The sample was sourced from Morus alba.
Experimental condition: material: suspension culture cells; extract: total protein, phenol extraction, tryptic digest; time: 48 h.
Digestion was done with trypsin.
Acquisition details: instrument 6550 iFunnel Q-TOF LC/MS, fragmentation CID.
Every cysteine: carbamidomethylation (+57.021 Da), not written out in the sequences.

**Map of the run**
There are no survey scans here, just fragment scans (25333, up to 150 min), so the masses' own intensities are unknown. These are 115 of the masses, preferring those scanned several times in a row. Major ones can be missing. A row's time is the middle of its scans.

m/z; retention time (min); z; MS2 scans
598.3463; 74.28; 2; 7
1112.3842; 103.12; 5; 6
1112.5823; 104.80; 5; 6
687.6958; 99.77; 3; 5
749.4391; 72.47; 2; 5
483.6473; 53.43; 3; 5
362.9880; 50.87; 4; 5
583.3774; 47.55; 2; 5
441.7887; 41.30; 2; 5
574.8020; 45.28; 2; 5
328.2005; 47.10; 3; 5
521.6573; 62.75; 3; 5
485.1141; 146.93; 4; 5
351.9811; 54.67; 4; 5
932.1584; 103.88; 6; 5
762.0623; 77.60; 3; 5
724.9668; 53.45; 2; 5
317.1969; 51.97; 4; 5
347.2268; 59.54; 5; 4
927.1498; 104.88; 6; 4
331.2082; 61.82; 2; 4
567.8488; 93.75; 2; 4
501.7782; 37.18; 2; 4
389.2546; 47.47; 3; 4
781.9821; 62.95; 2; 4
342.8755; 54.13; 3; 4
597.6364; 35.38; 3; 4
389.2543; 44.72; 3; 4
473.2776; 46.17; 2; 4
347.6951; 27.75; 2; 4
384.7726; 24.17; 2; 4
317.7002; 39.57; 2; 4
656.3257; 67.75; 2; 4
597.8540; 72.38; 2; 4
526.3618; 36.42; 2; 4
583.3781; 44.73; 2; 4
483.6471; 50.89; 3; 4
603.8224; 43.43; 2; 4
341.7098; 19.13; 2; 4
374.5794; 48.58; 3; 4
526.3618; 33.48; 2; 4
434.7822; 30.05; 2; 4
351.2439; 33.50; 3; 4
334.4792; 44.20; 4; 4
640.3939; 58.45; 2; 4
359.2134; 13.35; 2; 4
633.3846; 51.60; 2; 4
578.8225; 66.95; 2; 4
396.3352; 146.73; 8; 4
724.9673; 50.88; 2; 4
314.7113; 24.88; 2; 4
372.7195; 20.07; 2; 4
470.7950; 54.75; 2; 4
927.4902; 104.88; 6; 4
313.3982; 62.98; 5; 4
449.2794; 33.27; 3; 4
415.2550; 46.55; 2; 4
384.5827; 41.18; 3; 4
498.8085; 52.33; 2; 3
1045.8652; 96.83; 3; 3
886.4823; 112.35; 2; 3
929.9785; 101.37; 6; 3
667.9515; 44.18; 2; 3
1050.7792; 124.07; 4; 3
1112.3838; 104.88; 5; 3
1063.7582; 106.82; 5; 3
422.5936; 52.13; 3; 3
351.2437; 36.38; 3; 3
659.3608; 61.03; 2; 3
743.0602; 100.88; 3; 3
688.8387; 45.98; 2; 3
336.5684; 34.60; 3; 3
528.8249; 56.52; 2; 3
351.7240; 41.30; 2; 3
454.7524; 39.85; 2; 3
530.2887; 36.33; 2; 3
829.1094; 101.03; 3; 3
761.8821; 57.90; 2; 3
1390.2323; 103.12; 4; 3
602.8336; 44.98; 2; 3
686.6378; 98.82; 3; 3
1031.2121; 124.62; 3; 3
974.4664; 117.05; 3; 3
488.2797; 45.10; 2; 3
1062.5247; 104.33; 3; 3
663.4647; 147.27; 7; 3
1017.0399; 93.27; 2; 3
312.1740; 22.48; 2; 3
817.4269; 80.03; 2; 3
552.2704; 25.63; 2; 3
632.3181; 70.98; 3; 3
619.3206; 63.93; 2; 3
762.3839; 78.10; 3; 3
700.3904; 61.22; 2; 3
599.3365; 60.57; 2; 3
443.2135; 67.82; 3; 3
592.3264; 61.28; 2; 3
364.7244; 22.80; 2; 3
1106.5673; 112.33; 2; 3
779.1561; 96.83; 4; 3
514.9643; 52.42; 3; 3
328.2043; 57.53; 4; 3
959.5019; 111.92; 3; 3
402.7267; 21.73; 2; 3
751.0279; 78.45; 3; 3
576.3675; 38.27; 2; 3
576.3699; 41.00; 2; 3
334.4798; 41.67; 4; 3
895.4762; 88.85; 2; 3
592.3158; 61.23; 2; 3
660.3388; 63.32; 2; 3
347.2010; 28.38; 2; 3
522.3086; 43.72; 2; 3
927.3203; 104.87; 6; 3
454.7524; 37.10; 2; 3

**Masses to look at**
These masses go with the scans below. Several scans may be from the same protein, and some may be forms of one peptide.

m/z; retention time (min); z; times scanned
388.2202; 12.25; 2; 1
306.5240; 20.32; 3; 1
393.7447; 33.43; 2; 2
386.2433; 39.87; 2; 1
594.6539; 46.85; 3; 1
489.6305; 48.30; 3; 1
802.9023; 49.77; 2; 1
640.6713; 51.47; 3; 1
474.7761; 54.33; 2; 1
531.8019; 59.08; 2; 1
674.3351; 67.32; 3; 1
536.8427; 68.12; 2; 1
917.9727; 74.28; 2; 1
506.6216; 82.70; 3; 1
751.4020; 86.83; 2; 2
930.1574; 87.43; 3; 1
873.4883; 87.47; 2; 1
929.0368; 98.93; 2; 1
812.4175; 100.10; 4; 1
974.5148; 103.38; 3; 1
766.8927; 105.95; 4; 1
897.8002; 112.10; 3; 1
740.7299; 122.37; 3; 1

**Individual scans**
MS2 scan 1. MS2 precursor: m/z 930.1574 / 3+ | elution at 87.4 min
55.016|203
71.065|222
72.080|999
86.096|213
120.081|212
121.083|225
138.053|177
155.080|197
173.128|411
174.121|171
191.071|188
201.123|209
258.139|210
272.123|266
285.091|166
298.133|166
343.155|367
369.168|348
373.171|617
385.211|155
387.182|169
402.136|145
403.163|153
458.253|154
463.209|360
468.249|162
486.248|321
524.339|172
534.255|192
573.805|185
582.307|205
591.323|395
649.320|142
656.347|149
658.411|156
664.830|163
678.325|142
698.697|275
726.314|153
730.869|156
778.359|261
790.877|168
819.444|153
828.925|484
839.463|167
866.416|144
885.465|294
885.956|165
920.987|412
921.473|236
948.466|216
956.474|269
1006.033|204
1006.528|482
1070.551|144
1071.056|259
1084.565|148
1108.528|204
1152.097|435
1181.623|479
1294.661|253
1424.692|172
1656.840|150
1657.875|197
Peak identities: y4 (524.339), y7 +LSD (839.463), y10 +GST (1084.565), y11 +P (1181.623), y11++ (591.323), y16 (1656.840), y16++ (828.925), y17++ +I (885.465), y18++ +A (920.987), y20++ +GI (1006.033), y21++ +E (1070.551), y22++ +Y (1152.097), y25++ +N(+0.98)GI (1294.661), b2 +VT (201.123), b4 +N(+0.98)G (373.171), b5 +I (486.248), b6 +Y (649.320), b7 +E (778.359), b9 +GI (948.466), y11-H2O++ (582.307), y12-NH3++ (656.347), b5-H2O (468.249), a2 (173.128), internal GDV (272.123), immonium V (72.080), immonium L/I (86.096), immonium F (120.081), y20++ 13C (1006.528), y21++ 13C (1071.056)
Leading candidate: VTN(+0.98)GIYEGIAIGGDVFPGSTLSDHVLR (90%)

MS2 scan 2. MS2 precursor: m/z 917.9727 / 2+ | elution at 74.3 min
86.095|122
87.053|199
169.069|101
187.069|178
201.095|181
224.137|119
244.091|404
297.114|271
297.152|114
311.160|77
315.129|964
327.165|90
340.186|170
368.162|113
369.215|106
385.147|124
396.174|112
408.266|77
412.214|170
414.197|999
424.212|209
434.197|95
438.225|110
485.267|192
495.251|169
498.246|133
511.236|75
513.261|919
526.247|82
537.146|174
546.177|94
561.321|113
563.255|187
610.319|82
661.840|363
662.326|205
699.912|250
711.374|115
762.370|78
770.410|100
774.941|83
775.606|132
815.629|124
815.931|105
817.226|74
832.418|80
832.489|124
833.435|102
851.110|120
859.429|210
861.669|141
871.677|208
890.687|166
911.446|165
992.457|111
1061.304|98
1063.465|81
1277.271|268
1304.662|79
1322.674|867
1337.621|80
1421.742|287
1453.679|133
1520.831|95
Peak identities: y5 (561.321), y12 (1322.674), y12++ (661.840), y13 +V (1421.742), y14 +V (1520.831), b2 +DA (187.069), b3 +G (244.091), b4 +A (315.129), b5 +V (414.197), b6 +V (513.261), b7 +P (610.319), b8 +T (711.374), y12-H2O (1304.662), y16-H2O++ (815.931), b4-H2O (297.114), b6-H2O (495.251), a6 (485.267), immonium L/I (86.095)
Leading candidate: DAGAVVPTSYEALETAIK (90%)

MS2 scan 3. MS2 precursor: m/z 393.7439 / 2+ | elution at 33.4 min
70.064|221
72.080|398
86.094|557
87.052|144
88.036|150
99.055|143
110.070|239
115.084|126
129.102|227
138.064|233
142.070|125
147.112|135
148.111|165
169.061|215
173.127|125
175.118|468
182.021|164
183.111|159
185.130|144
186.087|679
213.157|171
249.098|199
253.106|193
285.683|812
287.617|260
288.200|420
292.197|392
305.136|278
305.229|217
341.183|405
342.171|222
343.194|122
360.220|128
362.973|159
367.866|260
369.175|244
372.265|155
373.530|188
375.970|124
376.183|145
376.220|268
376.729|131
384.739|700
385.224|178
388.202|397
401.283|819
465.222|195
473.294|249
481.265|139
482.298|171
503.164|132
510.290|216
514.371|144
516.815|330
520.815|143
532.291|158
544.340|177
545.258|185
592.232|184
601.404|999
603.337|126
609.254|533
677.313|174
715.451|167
Peak identities: y1 +R (175.118), y2 +L (288.200), y3 +I (401.283), y4 +L (514.371), y5 +S (601.404), y6 +N (715.451), b2 +AN (186.087), y5-H2O++ (292.197), b2-NH3 (169.061), b4-NH3 (369.175), prec-H2O++ (384.739), prec-NH3++ (385.224), immonium L/I (86.094)
Leading candidate: ANSLILR (99%)

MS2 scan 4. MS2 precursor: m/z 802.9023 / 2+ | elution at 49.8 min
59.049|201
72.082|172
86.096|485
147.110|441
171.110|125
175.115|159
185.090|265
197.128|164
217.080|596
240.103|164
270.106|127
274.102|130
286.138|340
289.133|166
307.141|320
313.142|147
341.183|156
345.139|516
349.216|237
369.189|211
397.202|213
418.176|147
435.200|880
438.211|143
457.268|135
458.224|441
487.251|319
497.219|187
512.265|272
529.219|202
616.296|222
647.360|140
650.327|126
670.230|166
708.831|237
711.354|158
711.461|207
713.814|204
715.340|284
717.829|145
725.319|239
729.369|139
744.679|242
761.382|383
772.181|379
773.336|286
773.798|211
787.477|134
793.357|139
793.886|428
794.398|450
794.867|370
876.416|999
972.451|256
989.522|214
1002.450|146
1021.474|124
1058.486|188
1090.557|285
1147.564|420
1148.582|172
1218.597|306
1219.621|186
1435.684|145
Peak identities: y1 +K (147.110), y2 +C (307.141), y3 +Q (435.200), y5 +VI (647.360), y6 +N (761.382), y7 +D (876.416), y8 +I (989.522), y9 +T (1090.557), y10 +G (1147.564), y11 +A (1218.597), y13++ +DT (717.829), b2 +IG (171.110), b3 +D (286.138), b5 +TA (458.224), b7 +GT (616.296), b8 +I (729.369), y2-H2O (289.133), y3-NH3 (418.176), y13-H2O++ (708.831), b8-H2O (711.354), prec-H2O++ (793.886), prec-NH3++ (794.398), internal DT (217.080), internal GDT (274.102), internal GDTA (345.139), immonium V (72.082), immonium L/I (86.096)
Leading candidate: IGDTAGTIDNVIQCK (99%)

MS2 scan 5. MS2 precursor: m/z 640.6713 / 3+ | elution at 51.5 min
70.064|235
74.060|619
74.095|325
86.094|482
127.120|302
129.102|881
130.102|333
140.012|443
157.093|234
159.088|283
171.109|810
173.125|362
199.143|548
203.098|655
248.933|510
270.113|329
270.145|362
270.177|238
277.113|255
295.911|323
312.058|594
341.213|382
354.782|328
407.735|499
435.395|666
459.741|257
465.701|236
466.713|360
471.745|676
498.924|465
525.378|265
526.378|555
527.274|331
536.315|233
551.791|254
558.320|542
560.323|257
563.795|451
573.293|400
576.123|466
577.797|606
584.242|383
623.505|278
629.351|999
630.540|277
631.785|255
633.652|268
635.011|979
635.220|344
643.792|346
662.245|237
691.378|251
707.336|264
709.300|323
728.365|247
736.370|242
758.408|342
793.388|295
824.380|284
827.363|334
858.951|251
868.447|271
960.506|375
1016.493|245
Peak identities: y1++ +K (74.060), y6 (558.320), y7 +A (629.351), y8 +E (758.408), b10 (960.506), b18++ (858.951), y1-H2O (129.102), y10-H2O++ (471.745), b12-NH3++ (573.293), prec-NH3+++ (635.011), internal PAT (270.145), immonium P (70.064), immonium L/I (86.094)
Leading candidate: GKPATFSISATTEAPLSGGK (90%)

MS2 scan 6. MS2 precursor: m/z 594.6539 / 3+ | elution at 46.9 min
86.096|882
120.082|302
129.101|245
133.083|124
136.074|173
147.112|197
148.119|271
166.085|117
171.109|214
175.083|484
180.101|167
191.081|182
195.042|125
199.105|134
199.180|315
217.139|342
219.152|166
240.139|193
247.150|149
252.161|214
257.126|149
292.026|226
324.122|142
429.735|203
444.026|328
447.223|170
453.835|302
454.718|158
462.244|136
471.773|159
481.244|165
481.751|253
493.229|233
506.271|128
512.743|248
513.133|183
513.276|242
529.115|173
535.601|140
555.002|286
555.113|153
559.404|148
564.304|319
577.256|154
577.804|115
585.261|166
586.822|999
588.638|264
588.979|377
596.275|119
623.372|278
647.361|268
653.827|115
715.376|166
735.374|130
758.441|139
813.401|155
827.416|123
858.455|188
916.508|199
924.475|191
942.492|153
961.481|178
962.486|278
Peak identities: y7 (858.455), y7++ (429.735), y15++ (827.416), b9 (924.475), b10++ +T (513.276), y9-NH3++ (506.271), prec-H2O+++ (588.638), prec-NH3+++ (588.979), immonium L/I (86.096)
Leading candidate: KGENDLPGLTDIEKPR (60%)

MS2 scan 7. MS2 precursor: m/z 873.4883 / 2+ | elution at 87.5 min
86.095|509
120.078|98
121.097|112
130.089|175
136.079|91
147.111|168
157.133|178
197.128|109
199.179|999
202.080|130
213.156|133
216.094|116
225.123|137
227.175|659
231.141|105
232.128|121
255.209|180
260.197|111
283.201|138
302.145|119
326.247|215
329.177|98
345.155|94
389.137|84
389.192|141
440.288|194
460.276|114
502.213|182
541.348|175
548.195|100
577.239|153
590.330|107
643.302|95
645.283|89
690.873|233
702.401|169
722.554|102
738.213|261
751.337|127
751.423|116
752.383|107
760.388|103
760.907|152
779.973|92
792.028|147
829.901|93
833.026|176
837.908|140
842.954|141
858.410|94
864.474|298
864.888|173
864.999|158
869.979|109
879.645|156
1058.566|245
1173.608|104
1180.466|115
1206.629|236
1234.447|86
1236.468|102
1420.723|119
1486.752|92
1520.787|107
Peak identities: y1 +K (147.111), y2 +L (260.197), y4 +EA (460.276), y6 +EL (702.401), y9 +DQL (1058.566), y12 +NTF (1420.723), b2 +IL (227.175), b3 +V (326.247), b4 +N (440.288), b10 (1173.608), b13 +LEA (1486.752), y1-NH3 (130.089), a2 (199.179), prec-H2O++ (864.474), immonium L/I (86.095), immonium F (120.078)
Leading candidate: ILVNTFDQLELEALK (99%)

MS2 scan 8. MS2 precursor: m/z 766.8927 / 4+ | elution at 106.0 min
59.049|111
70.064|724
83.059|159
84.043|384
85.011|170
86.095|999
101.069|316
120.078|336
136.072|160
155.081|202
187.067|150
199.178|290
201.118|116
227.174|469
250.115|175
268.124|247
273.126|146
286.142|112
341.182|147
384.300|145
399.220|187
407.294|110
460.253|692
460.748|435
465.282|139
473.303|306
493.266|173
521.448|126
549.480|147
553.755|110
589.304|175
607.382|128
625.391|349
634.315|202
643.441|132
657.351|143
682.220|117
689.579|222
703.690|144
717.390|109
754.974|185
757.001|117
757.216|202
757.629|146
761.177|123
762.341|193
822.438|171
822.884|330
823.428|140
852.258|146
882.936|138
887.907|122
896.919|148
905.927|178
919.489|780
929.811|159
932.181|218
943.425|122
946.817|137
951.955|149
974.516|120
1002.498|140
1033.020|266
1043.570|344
Peak identities: y4 (473.303), y7 +GEY (822.438), y8 +P (919.489), y8++ (460.253), y17++ (1033.020), y24+++ (946.817), b2 +LL (227.174), b6 (625.391), y10-NH3++ (589.304), b6-H2O (607.382), a2 (199.178), internal PG (155.081), internal PTS (286.142), immonium P (70.064), immonium L/I (86.095), immonium F (120.078)
Leading candidate: LLPTSIPYDFNIHIMDFQPGEYLNVK (60%)

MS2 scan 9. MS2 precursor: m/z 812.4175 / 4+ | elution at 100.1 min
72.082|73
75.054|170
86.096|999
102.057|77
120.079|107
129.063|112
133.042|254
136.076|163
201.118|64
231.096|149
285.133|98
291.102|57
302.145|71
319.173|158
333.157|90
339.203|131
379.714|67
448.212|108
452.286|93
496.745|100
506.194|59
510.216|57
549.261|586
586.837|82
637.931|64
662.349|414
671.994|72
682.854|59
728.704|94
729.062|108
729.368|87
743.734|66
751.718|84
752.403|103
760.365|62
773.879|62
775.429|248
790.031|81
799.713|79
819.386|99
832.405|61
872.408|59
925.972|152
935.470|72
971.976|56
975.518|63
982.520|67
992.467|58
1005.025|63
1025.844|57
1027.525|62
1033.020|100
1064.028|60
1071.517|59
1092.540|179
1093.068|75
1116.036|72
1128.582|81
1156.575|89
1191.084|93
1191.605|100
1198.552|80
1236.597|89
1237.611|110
Peak identities: y3 +GSR (319.173), y4 +E (448.212), y5 +T (549.261), y6 +I (662.349), y7 +L (775.429), y8 +C (935.470), y9 +G (992.467), y9++ (496.745), b4 (339.203), b5 +L (452.286), b17++ (925.972), b18++ +I (982.520), b20++ +YG (1092.540), b22++ +AG (1156.575), b23++ +C (1236.597), y3-NH3 (302.145), internal TE (231.096), internal FH (285.133), immonium V (72.082), immonium L/I (86.096), immonium F (120.079), immonium C(cam) (133.042), immonium Y (136.076)
Leading candidate: AGLPLQDLEFVQFHPTGIYGAGCLITEGSR (90%)

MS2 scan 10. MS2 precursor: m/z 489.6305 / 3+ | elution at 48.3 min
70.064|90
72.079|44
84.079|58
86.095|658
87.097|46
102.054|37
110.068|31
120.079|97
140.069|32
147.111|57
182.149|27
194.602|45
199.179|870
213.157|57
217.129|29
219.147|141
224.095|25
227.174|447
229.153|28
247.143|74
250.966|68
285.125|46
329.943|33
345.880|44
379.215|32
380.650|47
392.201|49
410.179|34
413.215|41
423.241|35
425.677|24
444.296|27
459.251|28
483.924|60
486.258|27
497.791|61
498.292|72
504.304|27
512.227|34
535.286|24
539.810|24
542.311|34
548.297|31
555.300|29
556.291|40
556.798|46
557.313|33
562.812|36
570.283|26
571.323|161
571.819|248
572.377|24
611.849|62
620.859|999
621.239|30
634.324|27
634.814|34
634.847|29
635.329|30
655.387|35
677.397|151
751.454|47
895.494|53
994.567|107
Peak identities: y1 +K (147.111), y3 +HE (413.215), y6 +PIK (751.454), y8 +GS (895.494), y9 +V (994.567), y9++ (497.791), y10++ +F (571.323), y11++ +V (620.859), y12++ +I (677.397), b2 +II (227.174), b5 +VFV (572.377), y10-NH3++ (562.812), y11-H2O++ (611.849), a2 (199.179), internal VF-CO (219.147), internal VF (247.143), immonium P (70.064), immonium V (72.079), immonium L/I (86.095), immonium E (102.054), immonium F (120.079), y9++ 13C (498.292)
Leading candidate: IIVFVGSPIKHEK (99%)

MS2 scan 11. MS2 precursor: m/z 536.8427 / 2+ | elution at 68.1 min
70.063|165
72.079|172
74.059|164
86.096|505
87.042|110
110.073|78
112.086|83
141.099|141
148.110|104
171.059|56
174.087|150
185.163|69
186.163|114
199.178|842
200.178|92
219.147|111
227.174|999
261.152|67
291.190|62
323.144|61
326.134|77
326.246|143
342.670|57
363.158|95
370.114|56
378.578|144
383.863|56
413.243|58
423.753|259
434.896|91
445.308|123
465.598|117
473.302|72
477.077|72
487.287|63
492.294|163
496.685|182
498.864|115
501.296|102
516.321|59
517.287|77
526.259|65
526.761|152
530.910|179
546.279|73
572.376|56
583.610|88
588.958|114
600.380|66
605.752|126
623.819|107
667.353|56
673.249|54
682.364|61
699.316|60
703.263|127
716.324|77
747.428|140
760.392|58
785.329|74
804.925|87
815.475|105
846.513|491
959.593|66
Against scan 10, the neutral mass is about 394.20 Da lighter. Shared peaks include scan 10's b2 and b5. Shifted by that mass, divided by the ion's charge: scan 10's y8 to 501.296 (y5 here), y9 to 600.380 (y6 here), y11++ to 423.753 (y8++ here).
Peak identities: y5 (501.296), y6 +V (600.380), y7 +F (747.428), y8 +V (846.513), y8++ (423.753), y9 +I (959.593), b2 +II (227.174), b3 +V (326.246), b4 +F (473.302), b5 +V (572.376), a2 (199.178), immonium P (70.063), immonium V (72.079), immonium L/I (86.096)
Leading candidate: IIVFVGSPIK (99%)

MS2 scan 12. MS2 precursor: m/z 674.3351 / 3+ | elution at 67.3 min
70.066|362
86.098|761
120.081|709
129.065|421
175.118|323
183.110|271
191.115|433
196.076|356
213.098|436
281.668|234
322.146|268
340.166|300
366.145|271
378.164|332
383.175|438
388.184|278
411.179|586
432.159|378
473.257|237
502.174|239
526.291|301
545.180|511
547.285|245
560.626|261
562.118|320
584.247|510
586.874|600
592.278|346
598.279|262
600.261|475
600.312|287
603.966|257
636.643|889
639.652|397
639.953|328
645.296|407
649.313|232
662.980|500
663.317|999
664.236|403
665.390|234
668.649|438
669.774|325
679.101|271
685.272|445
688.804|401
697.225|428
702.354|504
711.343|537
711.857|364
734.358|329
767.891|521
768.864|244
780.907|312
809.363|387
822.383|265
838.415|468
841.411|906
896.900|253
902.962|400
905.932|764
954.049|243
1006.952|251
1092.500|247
Peak identities: y1 +R (175.118), y4 +KED (547.285), y6++ +CN (411.179), y9 +LSA (1092.500), y12++ +TEV (711.343), y13++ +L (767.891), y14++ +F (841.411), y15+++ +Q (603.966), b3 +NPQ (340.166), b5 +FL (600.312), b3-H2O (322.146), prec-NH3+++ (668.649), immonium P (70.066), immonium L/I (86.098), immonium F (120.081)
Leading candidate: NPQFLTEVLSACNKEDR (90%)

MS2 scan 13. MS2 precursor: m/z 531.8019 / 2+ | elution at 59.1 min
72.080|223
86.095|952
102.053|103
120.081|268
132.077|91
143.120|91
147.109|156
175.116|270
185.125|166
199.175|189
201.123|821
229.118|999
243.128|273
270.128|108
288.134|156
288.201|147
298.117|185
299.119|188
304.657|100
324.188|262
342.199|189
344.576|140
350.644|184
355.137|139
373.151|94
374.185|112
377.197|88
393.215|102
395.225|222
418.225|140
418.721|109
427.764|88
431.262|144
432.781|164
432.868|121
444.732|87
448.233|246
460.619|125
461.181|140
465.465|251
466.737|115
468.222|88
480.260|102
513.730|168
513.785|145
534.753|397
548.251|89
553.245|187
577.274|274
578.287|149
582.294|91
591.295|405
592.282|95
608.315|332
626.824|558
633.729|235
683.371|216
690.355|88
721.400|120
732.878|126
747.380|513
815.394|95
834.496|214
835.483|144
Peak identities: y1 +R (175.116), y4 +SFA (480.260), y5 +Q (608.315), y5++ (304.657), y6 +L (721.400), y7 +L (834.496), b2 +VE (229.118), b3 +L (342.199), y5-NH3 (591.295), b3-H2O (324.188), a2 (201.123), immonium V (72.080), immonium L/I (86.095), immonium F (120.081)
Leading candidate: VELLQSFAR (98%)

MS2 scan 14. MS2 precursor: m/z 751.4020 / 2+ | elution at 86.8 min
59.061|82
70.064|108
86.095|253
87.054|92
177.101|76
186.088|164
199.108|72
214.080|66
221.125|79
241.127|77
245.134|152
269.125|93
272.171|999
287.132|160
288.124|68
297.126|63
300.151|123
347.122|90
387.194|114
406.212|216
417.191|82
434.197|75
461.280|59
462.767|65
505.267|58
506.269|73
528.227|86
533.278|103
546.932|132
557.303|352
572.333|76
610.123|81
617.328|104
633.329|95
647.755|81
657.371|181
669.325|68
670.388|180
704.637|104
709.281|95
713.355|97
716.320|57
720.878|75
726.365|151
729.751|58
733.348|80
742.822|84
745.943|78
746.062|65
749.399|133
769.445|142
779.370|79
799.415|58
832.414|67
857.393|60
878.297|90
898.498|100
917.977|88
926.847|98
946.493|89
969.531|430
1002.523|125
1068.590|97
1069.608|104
Peak identities: y2 +PR (272.171), y3 +D (387.194), y5 +GL (557.303), y6 +L (670.388), y7 +V (769.445), y8 +E (898.498), y9 +A (969.531), y10 +V (1068.590), b2 +AN (186.088), b3 +T (287.132), b4 +F (434.197), b5 +V (533.278), b7 +AE (733.348), b8 +V (832.414), b10 +LG (1002.523), b3-H2O (269.125), b7-NH3 (716.320), internal VAE (300.151), immonium P (70.064), immonium L/I (86.095), immonium N (87.054)
Leading candidate: ANTFVAEVLGLDPR (99%)

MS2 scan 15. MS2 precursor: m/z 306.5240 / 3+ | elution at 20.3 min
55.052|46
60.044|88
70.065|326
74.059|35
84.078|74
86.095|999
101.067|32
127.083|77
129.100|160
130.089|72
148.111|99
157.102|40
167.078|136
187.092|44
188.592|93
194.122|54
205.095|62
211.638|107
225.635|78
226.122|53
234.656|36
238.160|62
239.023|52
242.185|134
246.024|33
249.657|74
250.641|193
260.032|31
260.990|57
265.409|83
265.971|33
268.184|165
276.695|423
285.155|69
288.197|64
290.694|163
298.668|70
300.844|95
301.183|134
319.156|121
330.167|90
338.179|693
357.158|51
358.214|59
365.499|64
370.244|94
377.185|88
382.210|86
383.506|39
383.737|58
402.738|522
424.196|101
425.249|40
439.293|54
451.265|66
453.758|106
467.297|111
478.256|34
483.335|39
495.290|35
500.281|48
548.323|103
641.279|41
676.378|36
Peak identities: y2 +YR (338.179), y3 +L (451.265), y4 +P (548.323), y5 +Q (676.378), y6++ +K (402.738), b2 +LK (242.185), b3 +Q (370.244), b4 +P (467.297), b5++ +L (290.694), prec-NH3+++ (300.844), immonium P (70.065), immonium L/I (86.095)
Leading candidate: LKQPLYR (95%)

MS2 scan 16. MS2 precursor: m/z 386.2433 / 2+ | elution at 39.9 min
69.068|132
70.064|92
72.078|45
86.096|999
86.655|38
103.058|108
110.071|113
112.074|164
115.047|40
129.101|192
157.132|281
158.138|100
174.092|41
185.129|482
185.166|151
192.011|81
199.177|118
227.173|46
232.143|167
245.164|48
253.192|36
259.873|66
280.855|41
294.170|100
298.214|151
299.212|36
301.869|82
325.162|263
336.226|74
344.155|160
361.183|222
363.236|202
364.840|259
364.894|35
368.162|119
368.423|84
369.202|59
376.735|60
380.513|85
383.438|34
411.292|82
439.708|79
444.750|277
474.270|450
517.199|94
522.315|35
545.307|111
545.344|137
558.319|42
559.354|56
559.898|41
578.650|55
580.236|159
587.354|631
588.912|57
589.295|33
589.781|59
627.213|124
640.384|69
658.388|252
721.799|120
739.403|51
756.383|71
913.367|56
Peak identities: y2 +GR (232.143), y3 +E (361.183), y4 +L (474.270), y5 +L (587.354), y6 +A (658.388), b2 +IA (185.129), b3 +L (298.214), b4 +L (411.292), y3-NH3 (344.155), y6-H2O (640.384), a2 (157.132), immonium L/I (86.096)
Leading candidate: IALLEGR (90%)

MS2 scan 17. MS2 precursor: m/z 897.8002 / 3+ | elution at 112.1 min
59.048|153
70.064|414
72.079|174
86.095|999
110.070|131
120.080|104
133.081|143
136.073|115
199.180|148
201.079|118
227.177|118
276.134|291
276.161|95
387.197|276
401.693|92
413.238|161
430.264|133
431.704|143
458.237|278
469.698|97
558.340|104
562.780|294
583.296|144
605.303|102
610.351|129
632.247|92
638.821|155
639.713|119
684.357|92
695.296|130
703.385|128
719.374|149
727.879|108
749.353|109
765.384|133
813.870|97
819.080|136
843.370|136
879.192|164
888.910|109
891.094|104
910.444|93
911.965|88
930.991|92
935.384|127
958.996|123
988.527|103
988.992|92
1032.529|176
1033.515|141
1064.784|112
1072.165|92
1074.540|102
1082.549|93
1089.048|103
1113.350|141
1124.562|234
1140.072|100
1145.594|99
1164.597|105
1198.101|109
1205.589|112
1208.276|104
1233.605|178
Peak identities: none
Leading candidate: not identified

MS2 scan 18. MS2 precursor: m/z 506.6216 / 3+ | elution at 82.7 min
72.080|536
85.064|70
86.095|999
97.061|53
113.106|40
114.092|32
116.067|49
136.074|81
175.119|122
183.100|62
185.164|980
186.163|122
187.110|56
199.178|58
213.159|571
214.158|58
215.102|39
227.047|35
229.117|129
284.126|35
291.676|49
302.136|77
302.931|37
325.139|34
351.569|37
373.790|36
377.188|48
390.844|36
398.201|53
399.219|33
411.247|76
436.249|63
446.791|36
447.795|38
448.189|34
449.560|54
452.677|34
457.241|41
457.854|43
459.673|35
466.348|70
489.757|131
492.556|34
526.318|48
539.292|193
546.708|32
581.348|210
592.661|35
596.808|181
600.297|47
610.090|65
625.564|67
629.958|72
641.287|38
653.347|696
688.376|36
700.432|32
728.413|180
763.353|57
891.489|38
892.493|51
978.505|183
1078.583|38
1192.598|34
Peak identities: y1 +R (175.119), y3 +HV (411.247), y5 +GL (581.348), y6 +F (728.413), y7 +Y (891.489), y8 +S (978.505), y8++ (489.757), y9++ +V (539.292), y10 +D (1192.598), y10++ (596.808), y11++ +I (653.347), b2 +LV (213.159), a2 (185.164), internal DV (215.102), internal ID (229.117), immonium V (72.080), immonium L/I (86.095), immonium Y (136.074)
Leading candidate: LVIDVSYFGLHVR (99%)

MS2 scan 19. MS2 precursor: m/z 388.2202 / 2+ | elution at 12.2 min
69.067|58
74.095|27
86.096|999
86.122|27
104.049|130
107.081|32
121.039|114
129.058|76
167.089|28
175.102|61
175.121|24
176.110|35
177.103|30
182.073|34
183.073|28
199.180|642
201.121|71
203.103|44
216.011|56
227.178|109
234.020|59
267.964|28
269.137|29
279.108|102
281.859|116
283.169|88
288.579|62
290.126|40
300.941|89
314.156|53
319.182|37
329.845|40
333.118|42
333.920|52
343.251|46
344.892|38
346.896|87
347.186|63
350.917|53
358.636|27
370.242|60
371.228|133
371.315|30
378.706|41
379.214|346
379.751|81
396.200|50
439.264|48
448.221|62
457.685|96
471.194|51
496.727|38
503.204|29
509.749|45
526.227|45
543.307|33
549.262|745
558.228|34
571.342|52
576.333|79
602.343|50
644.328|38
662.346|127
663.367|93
Peak identities: y1 +R (175.121), y4 +EGS (448.221), y5 +T (549.262), y6 +L (662.346), b2 +IL (227.178), y6-H2O (644.328), b4-H2O (439.264), a2 (199.180), prec-H2O++ (379.214), immonium L/I (86.096)
Leading candidate: ILTEGSR (45%); LITEGSR (45%)

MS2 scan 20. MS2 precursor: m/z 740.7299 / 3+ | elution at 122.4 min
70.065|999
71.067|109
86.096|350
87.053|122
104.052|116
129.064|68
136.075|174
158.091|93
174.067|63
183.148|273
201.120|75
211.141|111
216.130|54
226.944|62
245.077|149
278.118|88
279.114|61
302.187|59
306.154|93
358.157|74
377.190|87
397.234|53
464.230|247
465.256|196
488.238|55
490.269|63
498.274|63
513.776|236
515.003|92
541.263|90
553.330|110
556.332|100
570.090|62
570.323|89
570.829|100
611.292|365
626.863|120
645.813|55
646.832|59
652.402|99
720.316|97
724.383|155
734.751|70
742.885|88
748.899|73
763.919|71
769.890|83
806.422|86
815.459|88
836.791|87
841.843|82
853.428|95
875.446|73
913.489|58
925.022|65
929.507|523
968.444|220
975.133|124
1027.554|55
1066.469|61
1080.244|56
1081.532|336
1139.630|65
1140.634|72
Peak identities: y2 +MR (306.154), y3 +A (377.190), y4 +S (464.230), y5 +F (611.292), y6 +L (724.383), y7 +E (853.428), y8 +D (968.444), y9 +I (1081.532), y9++ (541.263), b6 (553.330), b7 +V (652.402), b8 +Y (815.459), b9 +N (929.507), b11 +PI (1139.630), y1-NH3 (158.091), y15-NH3++ (875.446), internal PI-CO (183.148), internal TV (201.120), internal PI (211.141), internal DE (245.077), internal IDE (358.157), immonium P (70.065), immonium L/I (86.096), immonium M (104.052), immonium Y (136.075), immonium P 13C (71.067), b11 13C (1140.634)
Leading candidate: VPTVGVVYNPIIDELFSAMR (99%)

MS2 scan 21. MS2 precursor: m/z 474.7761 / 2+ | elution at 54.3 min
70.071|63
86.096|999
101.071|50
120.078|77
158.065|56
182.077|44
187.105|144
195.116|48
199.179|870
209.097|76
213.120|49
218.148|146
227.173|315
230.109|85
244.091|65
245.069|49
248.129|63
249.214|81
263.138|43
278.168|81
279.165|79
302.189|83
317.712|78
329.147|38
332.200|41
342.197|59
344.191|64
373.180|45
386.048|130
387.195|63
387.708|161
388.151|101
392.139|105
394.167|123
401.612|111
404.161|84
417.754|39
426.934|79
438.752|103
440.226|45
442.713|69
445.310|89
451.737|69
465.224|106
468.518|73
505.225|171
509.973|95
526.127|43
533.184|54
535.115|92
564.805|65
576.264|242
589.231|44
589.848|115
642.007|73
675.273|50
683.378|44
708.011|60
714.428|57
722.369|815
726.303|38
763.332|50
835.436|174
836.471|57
Peak identities: none
Leading candidate: not identified

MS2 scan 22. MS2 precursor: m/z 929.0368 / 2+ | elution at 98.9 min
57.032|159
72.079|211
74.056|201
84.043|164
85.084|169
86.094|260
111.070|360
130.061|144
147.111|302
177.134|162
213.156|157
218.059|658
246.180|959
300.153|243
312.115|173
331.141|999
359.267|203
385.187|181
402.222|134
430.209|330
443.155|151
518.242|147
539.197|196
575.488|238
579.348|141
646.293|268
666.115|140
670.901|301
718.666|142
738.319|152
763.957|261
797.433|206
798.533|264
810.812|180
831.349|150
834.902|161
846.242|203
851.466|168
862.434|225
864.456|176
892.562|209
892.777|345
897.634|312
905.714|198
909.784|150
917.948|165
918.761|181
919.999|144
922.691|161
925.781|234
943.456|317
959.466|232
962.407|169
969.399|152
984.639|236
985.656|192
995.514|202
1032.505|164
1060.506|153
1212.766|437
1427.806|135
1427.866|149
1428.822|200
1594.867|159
Peak identities: y1 +K (147.111), y2 +V (246.180), y3 +I (359.267), y7 (798.533), y9 +SV (984.639), y11 +DL (1212.766), y12++ +Q (670.901), y13 +S (1427.866), y14++ +V (763.957), b2 +GC (218.059), b3 +I (331.141), b4 +V (430.209), b15-NH3 (1594.867), immonium V (72.079), immonium Q-NH3 (84.043), immonium L/I (86.094)
Leading candidate: GCIVSQDLSVLNLVIVK (99%)

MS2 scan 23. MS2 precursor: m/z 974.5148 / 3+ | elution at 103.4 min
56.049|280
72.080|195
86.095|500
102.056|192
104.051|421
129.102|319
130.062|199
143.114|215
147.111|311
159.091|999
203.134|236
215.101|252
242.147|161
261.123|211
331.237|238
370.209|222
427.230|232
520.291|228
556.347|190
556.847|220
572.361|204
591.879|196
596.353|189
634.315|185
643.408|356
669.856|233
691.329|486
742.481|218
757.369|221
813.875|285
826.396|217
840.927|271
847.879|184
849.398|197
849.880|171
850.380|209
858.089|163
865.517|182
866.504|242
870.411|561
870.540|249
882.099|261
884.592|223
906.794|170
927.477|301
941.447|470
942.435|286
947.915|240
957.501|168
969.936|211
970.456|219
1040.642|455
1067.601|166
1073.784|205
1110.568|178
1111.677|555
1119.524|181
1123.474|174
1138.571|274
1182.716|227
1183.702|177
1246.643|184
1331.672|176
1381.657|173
Peak identities: y1 +K (147.111), y3 +AL (331.237), y6 +AQL (643.408), y7 +V (742.481), y8 +Q (870.540), y10 +GI (1040.642), y11 +A (1111.677), y11++ (556.347), y12 +A (1182.716), b10 (1138.571), b13 +GGE (1381.657), b13++ (691.329), b15++ +MN (813.875), b16++ +L (870.411), b18++ +AA (941.447), b26++ (1331.672), y1-H2O (129.102), a10 (1110.568), internal AGI (242.147), internal NLAA (370.209), internal QVAQ (427.230), immonium V (72.080), immonium L/I (86.095), immonium E (102.056), immonium M (104.051), y11++ 13C (556.847)
Leading candidate: ILACMHGLEIGGEMNLAAGIQVAQLALK (90%)

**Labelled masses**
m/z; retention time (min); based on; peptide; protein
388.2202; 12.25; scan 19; ILTEGSR (I or L uncertain); Succinate dehydrogenase [ubiquinone] flavoprotein subunit, mitochondrial (W9SD93)
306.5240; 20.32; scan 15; LKQPLYR; ATP citrate synthase (W9S3Z1)
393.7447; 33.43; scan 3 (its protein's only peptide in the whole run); ANSLILR; UDP-sugar pyrophosphorylase 1 (W9SNA5) (rests on one peptide)
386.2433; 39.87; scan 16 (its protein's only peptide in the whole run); IALLEGR; Interferon-induced guanylate-binding protein 2 (W9S799) (rests on one peptide)
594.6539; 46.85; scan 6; KGENDLPGLTDIEKPR (uncertain); non-specific serine/threonine protein kinase (W9RID5), if the peptide is right
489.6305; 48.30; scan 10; IIVFVGSPIKHEK; 26S proteasome non-ATPase regulatory subunit 4 homolog (W9T0R3)
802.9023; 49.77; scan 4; IGDTAGTIDNVIQCK; ATP citrate synthase (W9S3Z1)
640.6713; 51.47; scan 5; GKPATFSISATTEAPLSGGK; MD-2-related lipid-recognition domain-containing protein (W9S3M5)
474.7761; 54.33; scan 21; unassigned; -
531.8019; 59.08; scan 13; VELLQSFAR; ATP citrate synthase (W9S3Z1)
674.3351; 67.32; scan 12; NPQFLTEVLSACNKEDR; Rhodanese domain-containing protein (W9SMZ2)
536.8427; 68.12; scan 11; IIVFVGSPIK; 26S proteasome non-ATPase regulatory subunit 4 homolog (W9T0R3)
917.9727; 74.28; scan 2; DAGAVVPTSYEALETAIK; ATP citrate synthase (W9S3Z1)
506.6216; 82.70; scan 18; LVIDVSYFGLHVR; MD-2-related lipid-recognition domain-containing protein (W9S3M5)
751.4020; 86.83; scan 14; ANTFVAEVLGLDPR; Malate dehydrogenase (W9RYI8)
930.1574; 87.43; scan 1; VTN(+0.98)GIYEGIAIGGDVFPGSTLSDHVLR; ATP citrate synthase (W9S3Z1)
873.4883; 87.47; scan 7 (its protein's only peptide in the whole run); ILVNTFDQLELEALK; Glycosyltransferase (W9RBH9) (rests on one peptide)
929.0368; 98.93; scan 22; GCIVSQDLSVLNLVIVK; non-specific serine/threonine protein kinase (W9RID5)
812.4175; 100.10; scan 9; AGLPLQDLEFVQFHPTGIYGAGCLITEGSR; Succinate dehydrogenase [ubiquinone] flavoprotein subunit, mitochondrial (W9SD93)
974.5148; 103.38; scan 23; ILACMHGLEIGGEMNLAAGIQVAQLALK; 26S proteasome non-ATPase regulatory subunit 4 homolog (W9T0R3)
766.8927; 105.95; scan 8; LLPTSIPYDFNIHIMDFQPGEYLNVK (uncertain); Cupin type-2 domain-containing protein (W9SG45), if the peptide is right
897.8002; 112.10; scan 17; unassigned; -
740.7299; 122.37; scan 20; VPTVGVVYNPIIDELFSAMR; Inositol-1-monophosphatase (W9RJH3)

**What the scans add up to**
- Scans 1, 2, 4, 13 and 15: 5 peptides of ATP citrate synthase (L484_009247, W9S3Z1, Morus notabilis). These scans cover residues 149-163, 190-216, 294-311, 500-508 and 592-598 of its 608 residues.
- Scans 5 and 18: 2 peptides of MD-2-related lipid-recognition domain-containing protein (L484_016908, W9S3M5, Morus notabilis). These scans cover residues 51-83 of its 151 residues.
- Scans 9 and 19: 2 peptides of Succinate dehydrogenase [ubiquinone] flavoprotein subunit, mitochondrial (L484_026826, W9SD93, Morus notabilis). These scans cover residues 278-307 of its 627 residues.
- Scans 10, 11 and 23: 3 peptides of 26S proteasome non-ATPase regulatory subunit 4 homolog (L484_026664, W9T0R3, Morus notabilis). These scans cover residues 72-99 and 110-122 of its 405 residues.